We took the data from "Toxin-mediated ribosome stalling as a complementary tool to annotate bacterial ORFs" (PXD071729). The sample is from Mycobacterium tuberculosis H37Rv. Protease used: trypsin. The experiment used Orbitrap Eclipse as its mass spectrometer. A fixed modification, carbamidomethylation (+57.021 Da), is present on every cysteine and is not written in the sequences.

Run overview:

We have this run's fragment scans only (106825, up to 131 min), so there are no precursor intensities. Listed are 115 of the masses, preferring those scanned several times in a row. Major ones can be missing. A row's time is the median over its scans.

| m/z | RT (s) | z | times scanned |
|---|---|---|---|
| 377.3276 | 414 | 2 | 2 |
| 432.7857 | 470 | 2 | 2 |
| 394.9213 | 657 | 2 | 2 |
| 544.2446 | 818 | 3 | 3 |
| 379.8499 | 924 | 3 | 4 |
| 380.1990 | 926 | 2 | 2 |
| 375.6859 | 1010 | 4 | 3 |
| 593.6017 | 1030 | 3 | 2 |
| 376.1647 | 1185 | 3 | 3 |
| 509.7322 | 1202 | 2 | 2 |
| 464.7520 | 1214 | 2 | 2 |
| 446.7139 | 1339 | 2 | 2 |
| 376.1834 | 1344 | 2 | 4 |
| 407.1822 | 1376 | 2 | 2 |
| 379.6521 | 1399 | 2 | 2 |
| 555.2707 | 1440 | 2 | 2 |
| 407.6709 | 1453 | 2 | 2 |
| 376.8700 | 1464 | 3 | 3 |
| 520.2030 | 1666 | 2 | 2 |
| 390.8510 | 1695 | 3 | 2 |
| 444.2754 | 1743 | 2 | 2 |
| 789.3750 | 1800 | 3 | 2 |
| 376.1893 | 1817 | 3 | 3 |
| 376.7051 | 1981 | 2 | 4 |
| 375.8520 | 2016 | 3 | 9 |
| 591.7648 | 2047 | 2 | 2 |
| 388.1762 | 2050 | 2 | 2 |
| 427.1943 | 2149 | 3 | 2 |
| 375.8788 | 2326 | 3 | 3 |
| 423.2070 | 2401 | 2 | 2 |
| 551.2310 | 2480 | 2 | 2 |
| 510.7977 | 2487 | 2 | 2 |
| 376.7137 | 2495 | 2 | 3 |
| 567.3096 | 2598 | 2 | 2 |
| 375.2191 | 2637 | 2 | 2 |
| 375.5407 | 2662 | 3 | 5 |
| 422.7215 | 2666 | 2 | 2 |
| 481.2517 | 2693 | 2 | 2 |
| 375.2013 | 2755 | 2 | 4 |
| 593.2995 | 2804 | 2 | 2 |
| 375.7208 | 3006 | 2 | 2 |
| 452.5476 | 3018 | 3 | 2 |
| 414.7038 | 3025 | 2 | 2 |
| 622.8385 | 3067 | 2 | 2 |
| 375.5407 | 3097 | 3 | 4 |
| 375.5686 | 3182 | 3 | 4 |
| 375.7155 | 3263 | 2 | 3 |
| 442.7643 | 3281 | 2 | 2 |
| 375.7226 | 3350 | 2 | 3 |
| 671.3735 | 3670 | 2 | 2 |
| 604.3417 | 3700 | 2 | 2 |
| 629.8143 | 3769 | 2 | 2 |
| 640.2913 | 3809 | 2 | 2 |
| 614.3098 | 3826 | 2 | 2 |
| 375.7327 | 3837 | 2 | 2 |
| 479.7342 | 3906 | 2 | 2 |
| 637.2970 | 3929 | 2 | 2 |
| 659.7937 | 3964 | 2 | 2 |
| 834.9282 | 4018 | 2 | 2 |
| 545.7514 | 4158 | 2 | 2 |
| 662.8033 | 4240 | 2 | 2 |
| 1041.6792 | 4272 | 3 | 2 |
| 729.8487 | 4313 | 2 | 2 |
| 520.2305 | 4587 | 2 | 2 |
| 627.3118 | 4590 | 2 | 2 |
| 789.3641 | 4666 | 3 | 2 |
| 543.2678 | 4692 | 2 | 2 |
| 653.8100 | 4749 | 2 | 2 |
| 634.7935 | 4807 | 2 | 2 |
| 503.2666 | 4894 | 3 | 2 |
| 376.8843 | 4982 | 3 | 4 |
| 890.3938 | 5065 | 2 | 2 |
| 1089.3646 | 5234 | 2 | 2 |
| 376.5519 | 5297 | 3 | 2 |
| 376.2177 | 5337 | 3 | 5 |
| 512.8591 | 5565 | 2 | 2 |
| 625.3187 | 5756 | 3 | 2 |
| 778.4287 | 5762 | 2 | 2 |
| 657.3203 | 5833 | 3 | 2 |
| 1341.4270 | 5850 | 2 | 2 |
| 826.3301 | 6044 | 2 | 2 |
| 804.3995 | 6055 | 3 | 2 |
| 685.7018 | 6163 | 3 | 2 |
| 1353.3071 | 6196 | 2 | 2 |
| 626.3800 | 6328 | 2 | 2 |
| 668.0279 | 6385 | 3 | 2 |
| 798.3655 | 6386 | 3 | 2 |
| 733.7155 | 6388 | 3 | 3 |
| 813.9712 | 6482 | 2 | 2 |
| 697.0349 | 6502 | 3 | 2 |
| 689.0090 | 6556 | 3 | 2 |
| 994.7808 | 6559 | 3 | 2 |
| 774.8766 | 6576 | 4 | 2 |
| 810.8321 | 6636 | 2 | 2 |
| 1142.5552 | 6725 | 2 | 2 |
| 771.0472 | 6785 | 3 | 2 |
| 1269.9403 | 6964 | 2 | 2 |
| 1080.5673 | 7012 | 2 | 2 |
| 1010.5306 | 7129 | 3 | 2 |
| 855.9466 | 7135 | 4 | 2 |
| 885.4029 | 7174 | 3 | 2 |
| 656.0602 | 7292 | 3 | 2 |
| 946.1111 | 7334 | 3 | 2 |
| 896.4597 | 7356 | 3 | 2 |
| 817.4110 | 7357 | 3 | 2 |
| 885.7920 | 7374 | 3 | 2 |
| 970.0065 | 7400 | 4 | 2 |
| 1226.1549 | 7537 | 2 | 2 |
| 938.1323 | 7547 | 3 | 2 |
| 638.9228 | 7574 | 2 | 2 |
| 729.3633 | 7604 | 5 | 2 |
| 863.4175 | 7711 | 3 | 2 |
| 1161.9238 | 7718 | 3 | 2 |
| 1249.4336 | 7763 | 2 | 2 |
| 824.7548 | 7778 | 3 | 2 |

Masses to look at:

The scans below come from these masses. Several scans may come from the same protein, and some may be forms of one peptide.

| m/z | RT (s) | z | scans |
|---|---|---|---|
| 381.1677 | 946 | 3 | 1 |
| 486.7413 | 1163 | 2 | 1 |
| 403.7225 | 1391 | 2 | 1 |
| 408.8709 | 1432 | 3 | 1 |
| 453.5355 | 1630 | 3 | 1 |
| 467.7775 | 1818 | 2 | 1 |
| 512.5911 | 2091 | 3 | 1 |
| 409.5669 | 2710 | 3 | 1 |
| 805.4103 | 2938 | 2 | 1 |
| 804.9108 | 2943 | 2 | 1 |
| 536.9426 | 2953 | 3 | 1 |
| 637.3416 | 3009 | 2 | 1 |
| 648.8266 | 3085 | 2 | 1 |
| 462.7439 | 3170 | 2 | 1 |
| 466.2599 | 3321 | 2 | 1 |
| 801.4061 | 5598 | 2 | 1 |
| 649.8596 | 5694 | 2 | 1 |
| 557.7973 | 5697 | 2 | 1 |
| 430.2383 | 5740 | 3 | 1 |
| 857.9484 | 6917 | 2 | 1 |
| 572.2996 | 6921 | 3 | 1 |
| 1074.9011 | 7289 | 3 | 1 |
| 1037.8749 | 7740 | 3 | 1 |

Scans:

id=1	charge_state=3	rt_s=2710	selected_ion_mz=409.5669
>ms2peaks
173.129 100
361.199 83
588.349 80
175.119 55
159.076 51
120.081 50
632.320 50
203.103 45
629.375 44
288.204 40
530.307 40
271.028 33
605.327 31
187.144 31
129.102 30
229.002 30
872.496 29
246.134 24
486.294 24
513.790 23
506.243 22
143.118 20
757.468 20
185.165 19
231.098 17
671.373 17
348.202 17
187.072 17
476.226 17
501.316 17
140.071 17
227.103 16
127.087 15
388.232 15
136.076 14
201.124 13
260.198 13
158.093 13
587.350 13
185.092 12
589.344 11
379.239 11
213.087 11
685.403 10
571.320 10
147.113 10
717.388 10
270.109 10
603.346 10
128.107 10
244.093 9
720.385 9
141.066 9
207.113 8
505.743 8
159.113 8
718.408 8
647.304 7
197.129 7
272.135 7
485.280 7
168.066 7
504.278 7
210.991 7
What it could be:
- SIGPDKVNQLR (99%)
Protein: Aspartate aminotransferase (Rv3722c, O69689)
Identified fragments:
y1 +R	175.119
y2 +L	288.204
y4 +NQ	530.307
y5 +V	629.375
y6 +K	757.468
y6(2+)	379.239
y7 +D	872.496
y8(2+) +P	485.280
y9(2+) +G	513.790
b2 +SI	201.124
y1-NH3	158.093
a2	173.129
internal-GPD	270.109

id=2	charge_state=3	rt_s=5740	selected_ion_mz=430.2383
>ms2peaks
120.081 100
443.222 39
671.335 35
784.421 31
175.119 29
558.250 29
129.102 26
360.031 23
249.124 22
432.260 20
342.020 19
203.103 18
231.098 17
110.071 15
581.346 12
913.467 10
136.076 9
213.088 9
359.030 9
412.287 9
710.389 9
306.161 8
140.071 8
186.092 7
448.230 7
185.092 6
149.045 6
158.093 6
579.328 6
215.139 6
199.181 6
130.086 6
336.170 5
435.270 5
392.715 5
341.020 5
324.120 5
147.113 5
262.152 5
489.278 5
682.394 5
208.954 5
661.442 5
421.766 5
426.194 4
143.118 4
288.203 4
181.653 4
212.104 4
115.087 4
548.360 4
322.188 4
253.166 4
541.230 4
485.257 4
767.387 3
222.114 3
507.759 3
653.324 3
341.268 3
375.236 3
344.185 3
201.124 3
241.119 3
What it could be:
- LRVPDEFGLSR (99%)
Protein: Conserved protein (Rv3256c, O05899)
Identified fragments:
y1 +R	175.119
y2 +S	262.152
y3 +L	375.236
y4 +G	432.260
y5 +F	579.328
b5	581.346
b6 +E	710.389
y1-NH3	158.093
b2-NH3	253.166
a3	341.268
a6	682.394
imm(F)	120.081
Apparently also in the isolation window: FETELLDHMR (3+), giving y2 306.161, y3 443.222, y4 558.250, y5 671.335, y6 784.421, y7 913.467

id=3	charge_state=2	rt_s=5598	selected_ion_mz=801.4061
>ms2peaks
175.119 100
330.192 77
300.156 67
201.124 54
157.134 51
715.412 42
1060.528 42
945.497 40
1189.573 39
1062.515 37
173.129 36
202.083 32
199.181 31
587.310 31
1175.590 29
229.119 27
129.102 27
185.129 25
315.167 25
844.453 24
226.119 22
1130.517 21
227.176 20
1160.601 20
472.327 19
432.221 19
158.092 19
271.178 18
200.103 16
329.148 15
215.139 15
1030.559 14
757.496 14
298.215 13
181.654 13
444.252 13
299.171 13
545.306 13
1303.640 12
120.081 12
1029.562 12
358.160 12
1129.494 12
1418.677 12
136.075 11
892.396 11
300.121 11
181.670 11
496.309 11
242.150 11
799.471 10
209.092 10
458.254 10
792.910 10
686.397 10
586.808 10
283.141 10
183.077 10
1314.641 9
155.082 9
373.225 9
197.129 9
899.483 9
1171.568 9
What it could be:
- AIDLEDTEGLIAADR (99%)
Protein: Conserved protein (Rv3256c, O05899)
Identified fragments:
y1 +R	175.119
y4 +AAD	432.221
y5 +I	545.306
y7 +GL	715.412
y8 +E	844.453
y9 +T	945.497
y10 +D	1060.528
y11 +E	1189.573
b2 +AI	185.129
b3 +D	300.156
y1-NH3	158.092
y11-H2O	1171.568
a2	157.134
internal-LIA	298.215
internal-DLE	358.160

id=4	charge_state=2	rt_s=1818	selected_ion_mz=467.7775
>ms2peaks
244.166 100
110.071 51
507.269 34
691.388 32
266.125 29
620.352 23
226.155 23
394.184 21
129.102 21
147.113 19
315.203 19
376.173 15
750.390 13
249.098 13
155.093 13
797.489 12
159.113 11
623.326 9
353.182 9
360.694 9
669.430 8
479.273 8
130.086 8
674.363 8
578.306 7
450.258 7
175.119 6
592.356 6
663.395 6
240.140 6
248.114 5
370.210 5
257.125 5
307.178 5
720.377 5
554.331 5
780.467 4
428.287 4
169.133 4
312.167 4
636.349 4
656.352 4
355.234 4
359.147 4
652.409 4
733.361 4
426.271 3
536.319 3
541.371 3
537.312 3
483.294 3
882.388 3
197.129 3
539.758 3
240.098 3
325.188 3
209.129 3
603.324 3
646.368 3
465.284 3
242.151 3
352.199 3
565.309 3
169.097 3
What it could be:
- HQQILAPK (99%)
Protein: Aspartate aminotransferase (Rv3722c, O69689)
Identified fragments:
y1 +K	147.113
y2 +P	244.166
y3 +A	315.203
y4 +L	428.287
y5 +I	541.371
y6 +Q	669.430
y7 +Q	797.489
b2 +HQ	266.125
b3 +Q	394.184
b4 +I	507.269
b5 +L	620.352
b6 +A	691.388
y1-H2O	129.102
y1-NH3	130.086
y2-H2O	226.155
y6-NH3	652.409
y7-NH3	780.467
b2-H2O	248.114
b2-NH3	249.098
b3-H2O	376.173
b5-NH3	603.324
b6-NH3	674.363
a4	479.273
a5	592.356
a6	663.395
internal-AP	169.097
internal-QI	242.151
internal-QQ	257.125
internal-QIL	355.234
internal-QQI	370.210
internal-QILA	426.271
internal-QQIL	483.294
imm(H)	110.071

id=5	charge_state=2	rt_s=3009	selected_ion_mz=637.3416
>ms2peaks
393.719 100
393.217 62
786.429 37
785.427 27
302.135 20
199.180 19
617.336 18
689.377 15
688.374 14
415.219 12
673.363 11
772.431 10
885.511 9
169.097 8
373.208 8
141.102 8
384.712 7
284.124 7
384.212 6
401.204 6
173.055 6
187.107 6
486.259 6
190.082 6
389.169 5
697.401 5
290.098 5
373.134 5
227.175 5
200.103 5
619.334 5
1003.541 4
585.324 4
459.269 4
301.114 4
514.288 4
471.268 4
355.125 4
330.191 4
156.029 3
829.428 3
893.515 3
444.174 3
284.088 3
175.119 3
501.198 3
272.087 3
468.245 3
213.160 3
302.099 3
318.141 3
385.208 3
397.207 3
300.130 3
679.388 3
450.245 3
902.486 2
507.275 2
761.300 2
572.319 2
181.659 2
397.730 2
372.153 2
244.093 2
What it could be:
- SSDVLVTTPAQR (90%)
Protein: Uncharacterized HTH-type transcriptional regulator Rv0767c (Rv0767c, P9WMD7)
Identified fragments:
y1 +R	175.119
y4 +PAQ	471.268
y5 +T	572.319
y6 +T	673.363
y7 +V	772.431
y8 +L	885.511
b3 +SSD	290.098
b4 +V	389.169
b3-H2O	272.087

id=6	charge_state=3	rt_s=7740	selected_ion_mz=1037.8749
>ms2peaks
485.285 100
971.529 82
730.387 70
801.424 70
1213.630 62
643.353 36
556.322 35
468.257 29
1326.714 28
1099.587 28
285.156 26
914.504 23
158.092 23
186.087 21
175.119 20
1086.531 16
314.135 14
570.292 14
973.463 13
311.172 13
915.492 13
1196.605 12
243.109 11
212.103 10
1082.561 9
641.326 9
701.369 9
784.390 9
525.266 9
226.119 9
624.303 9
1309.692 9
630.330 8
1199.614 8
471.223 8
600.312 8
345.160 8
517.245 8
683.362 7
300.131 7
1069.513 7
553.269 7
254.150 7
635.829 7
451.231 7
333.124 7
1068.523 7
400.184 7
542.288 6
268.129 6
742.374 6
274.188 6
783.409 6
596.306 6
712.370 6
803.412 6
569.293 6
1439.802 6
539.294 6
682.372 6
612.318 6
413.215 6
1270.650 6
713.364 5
What it could be:
- NAVDGLATCALLAATETLLNQGLASSAPNVR (99%)
Protein: Aspartate aminotransferase (Rv3722c, O69689)
Identified fragments:
y1 +R	175.119
y2 +V	274.188
y4 +PN	485.285
y5 +A	556.322
y6 +S	643.353
y7 +S	730.387
y8 +A	801.424
y9 +L	914.504
y10 +G	971.529
y11 +Q	1099.587
y12 +N	1213.630
y13 +L	1326.714
y14 +L	1439.802
b2 +NA	186.087
b3 +V	285.156
b4 +D	400.184
b6 +GL	570.292
b7 +A	641.326
b8 +T	742.374
b11 +CAL	1086.531
b12 +L	1199.614
b13 +A	1270.650
y4-NH3	468.257
y5-NH3	539.294
y7-H2O	712.370
y7-NH3	713.364
y8-H2O	783.409
y8-NH3	784.390
y11-NH3	1082.561
y12-NH3	1196.605
y13-NH3	1309.692
b3-NH3	268.129
b6-NH3	553.269
b7-NH3	624.303
b11-H2O	1068.523
a2	158.092
internal-PN	212.103
internal-NQ	243.109
internal-NQG	300.131
internal-PNV	311.172
internal-ATC	333.124
internal-CAL	345.160
internal-LNQG	413.215

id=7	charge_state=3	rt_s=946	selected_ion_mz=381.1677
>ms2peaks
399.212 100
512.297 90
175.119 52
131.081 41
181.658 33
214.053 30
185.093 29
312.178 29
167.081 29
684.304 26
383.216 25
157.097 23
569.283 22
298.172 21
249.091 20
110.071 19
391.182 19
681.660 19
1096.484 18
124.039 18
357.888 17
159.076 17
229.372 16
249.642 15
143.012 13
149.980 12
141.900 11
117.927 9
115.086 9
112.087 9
What it could be:
- SASDPDADHAR (98%)
Protein: Copper-exporting P-type ATPase (ctpA, P9WPU1)
Identified fragments:
y1 +R	175.119
y3 +HA	383.216
y5 +AD	569.283
y6 +D	684.304
y7(2+) +P	391.182
b2 +SA	159.076
a2	131.081
imm(H)	110.071
imm(R-NH3)	112.087

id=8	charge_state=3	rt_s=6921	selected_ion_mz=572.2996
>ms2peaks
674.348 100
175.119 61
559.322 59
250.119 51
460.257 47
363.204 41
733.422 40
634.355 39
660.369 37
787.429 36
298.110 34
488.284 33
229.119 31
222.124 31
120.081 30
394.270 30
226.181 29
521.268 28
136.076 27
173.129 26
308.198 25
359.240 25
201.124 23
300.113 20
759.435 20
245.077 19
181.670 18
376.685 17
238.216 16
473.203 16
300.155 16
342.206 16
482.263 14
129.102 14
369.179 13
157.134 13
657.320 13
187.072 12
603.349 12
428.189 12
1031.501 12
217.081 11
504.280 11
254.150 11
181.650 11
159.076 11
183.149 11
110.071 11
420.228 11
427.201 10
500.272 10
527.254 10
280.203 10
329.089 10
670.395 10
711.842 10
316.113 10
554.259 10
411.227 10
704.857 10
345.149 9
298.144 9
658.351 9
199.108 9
What it could be:
- IDLASLADELDAEALR (99%)
Protein: Conserved protein (Rv3256c, O05899)
Identified fragments:
y1 +R	175.119
y3 +AL	359.240
y4 +E	488.284
y5 +A	559.322
y6 +D	674.348
y7 +L	787.429
y9 +DE	1031.501
b2 +ID	229.119
b3 +L	342.206
b5 +AS	500.272
y6-NH3	657.320
b5-H2O	482.263
a2	201.124
internal-DLA	300.155
internal-ADE	316.113
Apparently also in the isolation window: TGSLTAINSLVGVLTDR (3+), giving b2 159.076, y4 504.280, y5 603.349, y6 660.369, y7 759.435

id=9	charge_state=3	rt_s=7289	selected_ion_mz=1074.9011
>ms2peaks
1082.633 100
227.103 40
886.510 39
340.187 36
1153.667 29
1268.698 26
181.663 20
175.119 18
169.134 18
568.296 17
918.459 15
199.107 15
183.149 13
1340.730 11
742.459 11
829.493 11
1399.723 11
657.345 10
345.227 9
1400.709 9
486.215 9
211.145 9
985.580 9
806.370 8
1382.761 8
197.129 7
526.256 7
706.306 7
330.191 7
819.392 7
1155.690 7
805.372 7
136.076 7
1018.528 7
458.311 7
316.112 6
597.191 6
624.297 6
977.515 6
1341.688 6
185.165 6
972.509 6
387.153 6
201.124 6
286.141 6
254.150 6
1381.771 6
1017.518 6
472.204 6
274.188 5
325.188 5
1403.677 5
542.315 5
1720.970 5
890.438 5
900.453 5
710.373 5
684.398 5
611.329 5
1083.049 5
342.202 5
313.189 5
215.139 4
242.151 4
What it could be:
- VAGLDDAYLVAAEDVPELLDAPVGSGGAVLAVR (99%)
Protein: Conserved protein (Rv3256c, O05899)
Identified fragments:
y1 +R	175.119
y2 +V	274.188
y3 +A	345.227
y4 +L	458.311
y8	742.459
y9 +S	829.493
y10 +G	886.510
y11 +V	985.580
y12 +P	1082.633
y13 +A	1153.667
y14 +D	1268.698
y15 +L	1381.771
y18 +PEL	1720.970
b8	805.372
b9 +L	918.459
b10 +V	1017.518
b14	1403.677
b7-H2O	624.297
b9-H2O	900.453
internal-VP-CO	169.134
internal-VP	197.129
internal-PE-CO	199.107
internal-PE	227.103
internal-AGL	242.151
internal-PVG	254.150
internal-GLD	286.141
internal-AED	316.112
internal-APVG	325.188
internal-PEL	340.187
internal-LLD	342.202
internal-AAED	387.153
internal-PELLD	568.296
imm(Y)	136.076
b10 iso1	1018.528

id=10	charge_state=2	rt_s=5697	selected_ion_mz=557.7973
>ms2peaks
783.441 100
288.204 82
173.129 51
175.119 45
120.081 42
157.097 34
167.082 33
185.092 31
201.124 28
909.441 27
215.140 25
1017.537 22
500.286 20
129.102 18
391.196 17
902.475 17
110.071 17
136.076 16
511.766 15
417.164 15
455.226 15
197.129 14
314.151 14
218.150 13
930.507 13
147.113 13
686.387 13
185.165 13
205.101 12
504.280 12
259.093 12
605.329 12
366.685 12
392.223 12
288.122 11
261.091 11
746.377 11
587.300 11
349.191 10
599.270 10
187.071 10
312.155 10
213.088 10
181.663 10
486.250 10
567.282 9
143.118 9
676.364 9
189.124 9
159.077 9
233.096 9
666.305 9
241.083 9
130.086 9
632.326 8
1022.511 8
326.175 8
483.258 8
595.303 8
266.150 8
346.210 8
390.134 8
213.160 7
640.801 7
What it could be:
- PSFPSVPDLR (99%)
Protein: Aspartate aminotransferase (Rv3722c, O69689)
Identified fragments:
y1 +R	175.119
y2 +L	288.204
y4 +PD	500.286
y6 +SV	686.387
y7 +P	783.441
y7(2+)	392.223
y8 +F	930.507
y9 +S	1017.537
b2 +PS	185.092
y4-NH3	483.258
b2-H2O	167.082
b3-H2O	314.151
a2	157.097
internal-VP	197.129
internal-PD	213.088
internal-VPD	312.155
internal-PDL	326.175
imm(F)	120.081

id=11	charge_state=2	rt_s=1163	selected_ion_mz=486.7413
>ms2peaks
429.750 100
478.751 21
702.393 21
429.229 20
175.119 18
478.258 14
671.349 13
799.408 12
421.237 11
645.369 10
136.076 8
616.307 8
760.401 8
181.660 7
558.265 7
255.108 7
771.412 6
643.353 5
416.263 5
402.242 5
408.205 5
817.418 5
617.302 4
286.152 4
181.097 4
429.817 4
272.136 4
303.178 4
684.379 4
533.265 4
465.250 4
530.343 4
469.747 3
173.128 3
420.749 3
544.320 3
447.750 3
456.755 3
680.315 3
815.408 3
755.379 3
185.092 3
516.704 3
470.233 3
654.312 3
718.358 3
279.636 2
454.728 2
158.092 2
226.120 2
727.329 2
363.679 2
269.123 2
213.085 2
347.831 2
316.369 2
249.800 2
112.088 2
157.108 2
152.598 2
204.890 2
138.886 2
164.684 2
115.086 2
What it could be:
- DPDDKNIR (99%)
Protein: Aspartate aminotransferase (Rv3722c, O69689)
Identified fragments:
y1 +R	175.119
y3 +NI	402.242
y4 +K	530.343
y5 +D	645.369
y6 +D	760.401
y7(2+) +P	429.229
b2 +DP	213.085
y1-H2O	157.108
y1-NH3	158.092
a2	185.092
imm(R-NH3)	112.088

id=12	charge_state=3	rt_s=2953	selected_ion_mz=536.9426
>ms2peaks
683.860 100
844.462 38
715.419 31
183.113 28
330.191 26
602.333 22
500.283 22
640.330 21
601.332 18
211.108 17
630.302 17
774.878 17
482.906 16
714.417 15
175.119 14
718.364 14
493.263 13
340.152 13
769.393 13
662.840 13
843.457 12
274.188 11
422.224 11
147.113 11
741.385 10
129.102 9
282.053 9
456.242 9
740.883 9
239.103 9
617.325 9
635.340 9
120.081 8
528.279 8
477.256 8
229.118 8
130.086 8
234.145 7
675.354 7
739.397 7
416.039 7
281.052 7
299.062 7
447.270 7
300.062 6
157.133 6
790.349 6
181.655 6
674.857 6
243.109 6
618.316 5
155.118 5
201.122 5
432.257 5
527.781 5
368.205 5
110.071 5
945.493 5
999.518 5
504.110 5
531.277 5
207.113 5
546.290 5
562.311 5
What it could be:
- AGNPNRPYVFASTSK (99%)
Protein: Aspartate aminotransferase (Rv3722c, O69689)
Identified fragments:
y1 +K	147.113
y2 +S	234.145
y4 +ST	422.224
y5 +A	493.263
y6 +F	640.330
y7 +V	739.397
y9 +PY	999.518
y11(2+) +NR	635.340
y12(2+) +P	683.860
y12(3+)	456.242
y13(2+) +N	740.883
y14(2+) +G	769.393
b3 +AGN	243.109
y1-H2O	129.102
y1-NH3	130.086
y12-H2O(2+)	674.857
y12-NH3(2+)	675.354
internal-PNR	368.205
imm(F)	120.081
y13(2+) iso1	741.385

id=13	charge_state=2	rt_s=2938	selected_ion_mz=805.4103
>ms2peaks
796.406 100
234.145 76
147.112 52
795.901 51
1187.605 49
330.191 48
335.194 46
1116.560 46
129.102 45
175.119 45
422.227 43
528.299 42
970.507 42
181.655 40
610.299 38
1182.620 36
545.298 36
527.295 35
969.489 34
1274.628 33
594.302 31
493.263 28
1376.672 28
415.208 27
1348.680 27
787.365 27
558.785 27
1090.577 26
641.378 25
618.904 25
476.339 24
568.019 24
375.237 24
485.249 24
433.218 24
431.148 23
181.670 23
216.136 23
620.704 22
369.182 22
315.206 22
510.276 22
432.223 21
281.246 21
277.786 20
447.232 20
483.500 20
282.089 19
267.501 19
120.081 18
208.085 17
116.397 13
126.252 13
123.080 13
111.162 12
What it could be:
- AGNPNRPYVFASTSK isolated at M+1 (99%)
Protein: Aspartate aminotransferase (Rv3722c, O69689)
Identified fragments:
y1 +K	147.112
y2 +S	234.145
y3 +T	335.194
y4 +S	422.227
y5 +A	493.263
b6	610.299
b9 +PYV	969.489
b9(2+)	485.249
b10 +F	1116.560
b10(2+)	558.785
b11 +A	1187.605
b11(2+)	594.302
b12 +S	1274.628
y1-H2O	129.102
y2-H2O	216.136
precursor-H2O(2+)	795.901
precursor-NH3(2+)	796.406
imm(F)	120.081

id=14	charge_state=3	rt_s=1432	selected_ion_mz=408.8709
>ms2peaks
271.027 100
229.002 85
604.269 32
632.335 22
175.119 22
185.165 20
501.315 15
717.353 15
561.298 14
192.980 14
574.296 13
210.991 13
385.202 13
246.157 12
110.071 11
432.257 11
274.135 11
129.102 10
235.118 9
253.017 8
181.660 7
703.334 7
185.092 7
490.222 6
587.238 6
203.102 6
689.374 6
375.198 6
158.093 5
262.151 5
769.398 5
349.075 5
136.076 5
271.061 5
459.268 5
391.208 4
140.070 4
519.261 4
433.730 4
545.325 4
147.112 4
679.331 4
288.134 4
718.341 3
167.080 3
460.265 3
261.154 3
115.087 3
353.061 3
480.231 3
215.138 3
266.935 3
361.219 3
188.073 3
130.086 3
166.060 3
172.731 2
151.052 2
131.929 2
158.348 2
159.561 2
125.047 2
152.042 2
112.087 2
What it could be:
- QTEPHAEAVSR (99%)
Protein: Uncharacterized HTH-type transcriptional regulator Rv0767c (Rv0767c, P9WMD7)
Identified fragments:
y1 +R	175.119
y2 +S	262.151
y3 +V	361.219
y4 +A	432.257
y5 +E	561.298
y6 +A	632.335
y7 +H	769.398
y7(2+)	385.202
y8(2+) +P	433.730
y1-NH3	158.093
b5-H2O(2+)	288.134
imm(H)	110.071
imm(R-NH3)	112.087

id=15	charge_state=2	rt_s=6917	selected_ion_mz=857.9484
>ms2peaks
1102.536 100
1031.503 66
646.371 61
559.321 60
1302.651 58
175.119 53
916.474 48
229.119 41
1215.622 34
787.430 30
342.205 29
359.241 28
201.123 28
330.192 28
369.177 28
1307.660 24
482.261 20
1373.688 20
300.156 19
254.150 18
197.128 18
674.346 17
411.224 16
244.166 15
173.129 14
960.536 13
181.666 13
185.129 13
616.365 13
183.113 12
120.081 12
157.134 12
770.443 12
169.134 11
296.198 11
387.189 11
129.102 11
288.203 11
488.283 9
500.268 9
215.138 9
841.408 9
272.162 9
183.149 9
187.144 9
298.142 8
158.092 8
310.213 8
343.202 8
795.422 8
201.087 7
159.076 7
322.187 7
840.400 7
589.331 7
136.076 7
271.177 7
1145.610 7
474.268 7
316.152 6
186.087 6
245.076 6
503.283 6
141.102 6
The same neutral mass as scan 8, in a different charge state and at about the same time. The peaks in common include scan 8's b5, y1, y3, y4, y5, y6, y7 and y9.
What it could be:
- IDLASLADELDAEALR (99%)
Protein: Conserved protein (Rv3256c, O05899)
Identified fragments:
y1 +R	175.119
y2 +L	288.203
y3 +A	359.241
y4 +E	488.283
y5 +A	559.321
y6 +D	674.346
y7 +L	787.430
y8 +E	916.474
y9 +D	1031.503
y10 +A	1102.536
y11 +L	1215.622
y12 +S	1302.651
y13 +A	1373.688
b2 +ID	229.119
b3 +L	342.205
b5 +AS	500.268
y1-NH3	158.092
y2-NH3	271.177
b5-H2O	482.261
a2	201.123
internal-LA-CO	157.134
internal-AS	159.076
internal-LA	185.129
internal-AE	201.087
internal-DE	245.076
internal-LAS-H2O	254.150
internal-LAS	272.162
internal-DLA	300.156
internal-DLAS	387.189

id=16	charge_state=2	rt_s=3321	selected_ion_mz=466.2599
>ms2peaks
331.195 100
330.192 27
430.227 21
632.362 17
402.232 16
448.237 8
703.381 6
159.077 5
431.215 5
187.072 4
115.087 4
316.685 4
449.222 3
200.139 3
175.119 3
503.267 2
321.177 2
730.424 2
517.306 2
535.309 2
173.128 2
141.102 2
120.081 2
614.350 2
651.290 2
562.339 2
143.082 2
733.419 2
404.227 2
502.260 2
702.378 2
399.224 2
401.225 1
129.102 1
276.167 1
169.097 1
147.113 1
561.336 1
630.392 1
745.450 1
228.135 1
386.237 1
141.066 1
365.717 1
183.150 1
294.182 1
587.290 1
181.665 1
What it could be:
- DALPTLSSK (90%)
Protein: Galactofuranosyltransferase GlfT2 (glfT2, O53585)
Identified fragments:
y1 +K	147.113
y3 +SS	321.177
y5 +TL	535.309
y6 +P	632.362
y6(2+)	316.685
y7 +L	745.450
b2 +DA	187.072
y1-H2O	129.102
y6-H2O	614.350
a2	159.077

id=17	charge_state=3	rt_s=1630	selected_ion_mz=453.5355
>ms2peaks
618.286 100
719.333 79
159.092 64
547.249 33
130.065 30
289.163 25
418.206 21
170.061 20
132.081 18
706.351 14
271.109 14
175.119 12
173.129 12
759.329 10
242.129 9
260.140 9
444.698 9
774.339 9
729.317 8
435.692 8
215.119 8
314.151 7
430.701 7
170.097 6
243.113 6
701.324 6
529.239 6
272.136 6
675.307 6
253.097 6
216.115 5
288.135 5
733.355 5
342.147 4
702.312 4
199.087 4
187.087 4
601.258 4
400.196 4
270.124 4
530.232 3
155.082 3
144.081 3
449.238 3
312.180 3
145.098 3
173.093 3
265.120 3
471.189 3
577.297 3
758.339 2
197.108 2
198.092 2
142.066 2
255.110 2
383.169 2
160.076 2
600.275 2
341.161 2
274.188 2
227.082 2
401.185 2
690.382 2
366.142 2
What it could be:
- SCEYELQHHR (90%)
Protein: Conserved protein (Rv0464c, O53749)
Identified fragments:
y1 +R	175.119
y2 +H	312.180
y3 +H	449.238
y4 +Q	577.297
y5 +L	690.382
Apparently also in the isolation window: WTAEENR (2+), giving b2 288.135, y2 289.163, y3 418.206, y4 547.249, y5 618.286, y6 719.333

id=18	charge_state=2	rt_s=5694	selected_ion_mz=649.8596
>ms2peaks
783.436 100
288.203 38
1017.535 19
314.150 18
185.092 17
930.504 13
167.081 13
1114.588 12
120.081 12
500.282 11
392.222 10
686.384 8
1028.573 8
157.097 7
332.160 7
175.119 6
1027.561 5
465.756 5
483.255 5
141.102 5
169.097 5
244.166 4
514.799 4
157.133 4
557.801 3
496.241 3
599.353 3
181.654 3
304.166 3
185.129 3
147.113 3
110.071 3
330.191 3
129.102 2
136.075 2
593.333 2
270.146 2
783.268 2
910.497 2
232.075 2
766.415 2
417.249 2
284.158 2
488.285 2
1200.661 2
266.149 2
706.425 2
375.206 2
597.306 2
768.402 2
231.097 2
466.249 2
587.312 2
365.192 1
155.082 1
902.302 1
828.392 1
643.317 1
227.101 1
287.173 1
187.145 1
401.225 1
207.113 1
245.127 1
Against scan 10, the neutral mass is about 184.12 Da heavier. Recurring here: scan 10's y1, y2, y4, y6, y7, y7(2+), y8 and y9.
What it could be:
- IAPSFPSVPDLR (99%)
Protein: Aspartate aminotransferase (Rv3722c, O69689)
Identified fragments:
y1 +R	175.119
y2 +L	288.203
y4 +PD	500.282
y5 +V	599.353
y6 +S	686.384
y7 +P	783.436
y7(2+)	392.222
y8 +F	930.504
y8(2+)	465.756
y9 +S	1017.535
y10 +P	1114.588
y10(2+)	557.801
b2 +IA	185.129
y4-NH3	483.255
y7-NH3	766.415
a2	157.133
internal-AP-CO	141.102
internal-PS-CO	157.097
internal-PS-H2O	167.081
internal-AP	169.097
internal-PS	185.092
internal-FP	245.127
internal-PSV-H2O	266.149
internal-PSV	284.158
internal-PSF-H2O	314.150
internal-PSF	332.160
internal-PSVPD	496.241
imm(F)	120.081

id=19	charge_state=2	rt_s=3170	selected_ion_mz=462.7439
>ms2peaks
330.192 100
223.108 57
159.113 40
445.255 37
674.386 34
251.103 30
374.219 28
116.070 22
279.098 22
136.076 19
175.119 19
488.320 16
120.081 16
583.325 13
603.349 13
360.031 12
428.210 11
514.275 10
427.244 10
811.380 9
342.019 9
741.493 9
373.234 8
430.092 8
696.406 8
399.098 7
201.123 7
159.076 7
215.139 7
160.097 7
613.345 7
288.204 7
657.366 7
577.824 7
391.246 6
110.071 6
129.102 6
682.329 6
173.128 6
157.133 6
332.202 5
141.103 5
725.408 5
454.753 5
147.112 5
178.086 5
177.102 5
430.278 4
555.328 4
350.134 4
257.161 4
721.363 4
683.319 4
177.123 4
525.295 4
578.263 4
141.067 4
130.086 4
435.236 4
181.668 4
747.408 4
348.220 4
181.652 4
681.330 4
What it could be:
- SYADLTVR (99%)
Protein: Uncharacterized HTH-type transcriptional regulator Rv0767c (Rv0767c, P9WMD7)
Identified fragments:
y1 +R	175.119
y4 +LTV	488.320
y5 +D	603.349
y6 +A	674.386
b2 +SY	251.103
y2-NH3	257.161
a2	223.108
internal-YAD	350.134
imm(Y)	136.076

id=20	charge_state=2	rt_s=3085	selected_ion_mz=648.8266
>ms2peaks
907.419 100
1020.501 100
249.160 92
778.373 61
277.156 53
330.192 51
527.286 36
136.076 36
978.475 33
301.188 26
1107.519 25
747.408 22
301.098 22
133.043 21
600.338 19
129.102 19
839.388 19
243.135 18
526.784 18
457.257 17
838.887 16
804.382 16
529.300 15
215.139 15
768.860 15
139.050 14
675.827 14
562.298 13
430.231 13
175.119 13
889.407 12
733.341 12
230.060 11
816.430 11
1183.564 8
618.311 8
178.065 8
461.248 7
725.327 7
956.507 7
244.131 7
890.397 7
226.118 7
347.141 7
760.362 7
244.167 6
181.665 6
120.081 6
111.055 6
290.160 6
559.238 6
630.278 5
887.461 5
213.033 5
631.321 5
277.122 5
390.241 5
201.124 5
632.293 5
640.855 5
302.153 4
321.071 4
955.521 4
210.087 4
What it could be:
- LYLEESTTNAR (99%)
Protein: Galactofuranosyltransferase GlfT2 (glfT2, O53585)
Identified fragments:
y1 +R	175.119
y4 +TNA	461.248
y5 +T	562.298
y7 +ES	778.373
y8 +E	907.419
y9 +L	1020.501
y10 +Y	1183.564
b2 +LY	277.156
b3 +L	390.241
y6-H2O	631.321
y7-H2O	760.362
y8-H2O	889.407
y8-NH3	890.397
a2	249.160
internal-LE-CO	215.139
internal-LE	243.135
imm(Y)	136.076

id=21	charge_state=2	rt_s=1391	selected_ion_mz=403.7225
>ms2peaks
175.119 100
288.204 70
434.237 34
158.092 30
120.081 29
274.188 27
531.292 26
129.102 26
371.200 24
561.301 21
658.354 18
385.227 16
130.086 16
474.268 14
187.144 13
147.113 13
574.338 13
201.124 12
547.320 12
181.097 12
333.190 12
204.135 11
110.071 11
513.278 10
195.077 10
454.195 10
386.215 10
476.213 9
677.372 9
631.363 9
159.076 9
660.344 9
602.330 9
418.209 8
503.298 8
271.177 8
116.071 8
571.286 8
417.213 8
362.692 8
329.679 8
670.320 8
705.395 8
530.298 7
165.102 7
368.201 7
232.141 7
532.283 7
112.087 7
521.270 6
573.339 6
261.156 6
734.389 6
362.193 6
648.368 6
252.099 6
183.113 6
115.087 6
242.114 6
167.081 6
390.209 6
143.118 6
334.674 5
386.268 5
What it could be:
- TGTLTTGR (99%)
Protein: Copper-exporting P-type ATPase (ctpA, P9WPU1)
Identified fragments:
y1 +R	175.119
y2 +G	232.141
y3 +T	333.190
y4 +T	434.237
y5 +L	547.320
y6 +T	648.368
y7 +G	705.395
b2 +TG	159.076
y1-NH3	158.092
y4-NH3	417.213
y5-NH3	530.298
b3-H2O	242.114
imm(R-NH3)	112.087

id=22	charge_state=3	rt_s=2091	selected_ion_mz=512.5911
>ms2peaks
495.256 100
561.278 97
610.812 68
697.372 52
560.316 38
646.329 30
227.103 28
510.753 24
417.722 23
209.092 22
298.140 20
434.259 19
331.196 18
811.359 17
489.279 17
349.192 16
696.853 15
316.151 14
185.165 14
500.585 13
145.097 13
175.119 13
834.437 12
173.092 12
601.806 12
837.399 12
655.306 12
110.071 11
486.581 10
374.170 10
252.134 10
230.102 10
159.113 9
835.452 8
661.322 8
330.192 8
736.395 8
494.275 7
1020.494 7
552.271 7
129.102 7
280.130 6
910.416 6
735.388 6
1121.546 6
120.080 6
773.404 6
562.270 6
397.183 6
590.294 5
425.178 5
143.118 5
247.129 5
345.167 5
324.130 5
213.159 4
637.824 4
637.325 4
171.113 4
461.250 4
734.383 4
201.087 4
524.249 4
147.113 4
What it could be:
- [Acetyl]-TTAVTGEHHASVQR (99%)
Protein: Copper-exporting P-type ATPase (ctpA, P9WPU1)
Identified fragments:
y1 +R	175.119
y4 +SVQ	489.279
y5 +A	560.316
y6 +H	697.372
y6(2+)	349.192
y7 +H	834.437
y7(2+)	417.722
y9 +GE	1020.494
y9(2+)	510.753
y10 +T	1121.546
y10(2+)	561.278
y11(2+) +V	610.812
y12(2+) +A	646.329
y13(2+) +T	696.853
b3 +[Acetyl]-TTA	316.151
b10(2+)	524.249
y10-H2O(2+)	552.271
y11-H2O(2+)	601.806
y12-H2O(2+)	637.325
y12-NH3(2+)	637.824
b2-H2O	227.103
b3-H2O	298.140
internal-AV-CO	143.118
internal-TA-CO	145.097
internal-AV	171.113
internal-TA	173.092
internal-GEH	324.130
internal-TGEH	425.178
imm(H)	110.071

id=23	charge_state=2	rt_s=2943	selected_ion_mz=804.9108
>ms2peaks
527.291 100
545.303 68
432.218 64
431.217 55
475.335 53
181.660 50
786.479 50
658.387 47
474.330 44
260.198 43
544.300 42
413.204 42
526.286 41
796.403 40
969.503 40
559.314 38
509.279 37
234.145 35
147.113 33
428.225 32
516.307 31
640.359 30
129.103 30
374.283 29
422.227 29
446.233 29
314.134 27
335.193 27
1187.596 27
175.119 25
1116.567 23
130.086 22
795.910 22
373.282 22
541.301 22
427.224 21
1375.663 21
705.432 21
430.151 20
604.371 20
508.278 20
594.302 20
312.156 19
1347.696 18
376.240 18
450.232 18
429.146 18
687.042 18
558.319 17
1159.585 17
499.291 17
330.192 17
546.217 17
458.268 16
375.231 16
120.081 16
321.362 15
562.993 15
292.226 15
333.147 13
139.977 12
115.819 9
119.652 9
The same neutral mass as scan 12, in a different charge state and at about the same time. Shared peaks include that scan's y1, y2 and y4.
What it could be:
- AGNPNRPYVFASTSK (90%)
Protein: Aspartate aminotransferase (Rv3722c, O69689)
Identified fragments:
y1 +K	147.113
y2 +S	234.145
y3 +T	335.193
y4 +S	422.227
b9	969.503
b10 +F	1116.567
b11 +A	1187.596
b11(2+)	594.302
b13 +ST	1375.663
y1-H2O	129.103
y1-NH3	130.086
precursor-H2O(2+)	795.910
precursor-NH3(2+)	796.403
imm(F)	120.081

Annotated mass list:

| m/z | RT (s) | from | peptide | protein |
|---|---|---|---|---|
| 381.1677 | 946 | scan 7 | SASDPDADHAR | ctpA |
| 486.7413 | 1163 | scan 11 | DPDDKNIR | Rv3722c |
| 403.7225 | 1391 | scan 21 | TGTLTTGR | ctpA |
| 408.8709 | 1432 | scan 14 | QTEPHAEAVSR | Rv0767c |
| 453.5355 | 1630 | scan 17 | SCEYELQHHR | Conserved protein (O53749) |
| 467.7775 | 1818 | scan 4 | HQQILAPK | Rv3722c |
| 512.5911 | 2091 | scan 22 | [Acetyl]-TTAVTGEHHASVQR | ctpA |
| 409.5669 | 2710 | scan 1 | SIGPDKVNQLR | Rv3722c |
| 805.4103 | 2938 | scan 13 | AGNPNRPYVFASTSK isolated at M+1 | Rv3722c |
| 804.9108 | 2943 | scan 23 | AGNPNRPYVFASTSK | Rv3722c |
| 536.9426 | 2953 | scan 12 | AGNPNRPYVFASTSK | Rv3722c |
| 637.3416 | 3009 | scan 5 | SSDVLVTTPAQR | Rv0767c |
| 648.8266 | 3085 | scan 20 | LYLEESTTNAR | glfT2 |
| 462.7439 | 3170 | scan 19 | SYADLTVR | Rv0767c |
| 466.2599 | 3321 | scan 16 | DALPTLSSK | glfT2 |
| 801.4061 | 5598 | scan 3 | AIDLEDTEGLIAADR | Conserved protein (O05899) |
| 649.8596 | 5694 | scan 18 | IAPSFPSVPDLR | Rv3722c |
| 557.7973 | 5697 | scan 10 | PSFPSVPDLR | Rv3722c |
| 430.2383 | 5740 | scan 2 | LRVPDEFGLSR | Conserved protein (O05899) |
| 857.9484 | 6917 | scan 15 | IDLASLADELDAEALR | Conserved protein (O05899) |
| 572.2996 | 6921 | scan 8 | IDLASLADELDAEALR | Conserved protein (O05899) |
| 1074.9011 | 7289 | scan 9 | VAGLDDAYLVAAEDVPELLDAPVGSGGAVLAVR | Conserved protein (O05899) |
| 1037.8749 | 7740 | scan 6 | NAVDGLATCALLAATETLLNQGLASSAPNVR | Rv3722c |

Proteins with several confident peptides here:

- Scans 1, 4, 6, 10, 11, 12, 13, 18 and 23: 7 peptides of Aspartate aminotransferase (Rv3722c, O69689). These scans cover residues 243-257, 286-296, 314-321 and 385-435 of its 435 residues.
- Scans 2, 3, 8, 9 and 15: 4 peptides of Conserved protein (Rv3256c, O05899). These scans cover residues 6-20, 153-163, 181-196 and 301-333 of its 346 residues.
- Scans 5, 14 and 19: 3 peptides of Uncharacterized HTH-type transcriptional regulator Rv0767c (Rv0767c, P9WMD7). These scans cover residues 2-24 and 47-54 of its 213 residues.
- Scans 7, 21 and 22: 3 peptides of Copper-exporting P-type ATPase (ctpA, P9WPU1). These scans cover residues 2-15, 86-96 and 445-452 of its 761 residues.
- Scans 16 and 20: 2 peptides of Galactofuranosyltransferase GlfT2 (glfT2, O53585). These scans cover residues 26-36 and 611-619 of its 637 residues.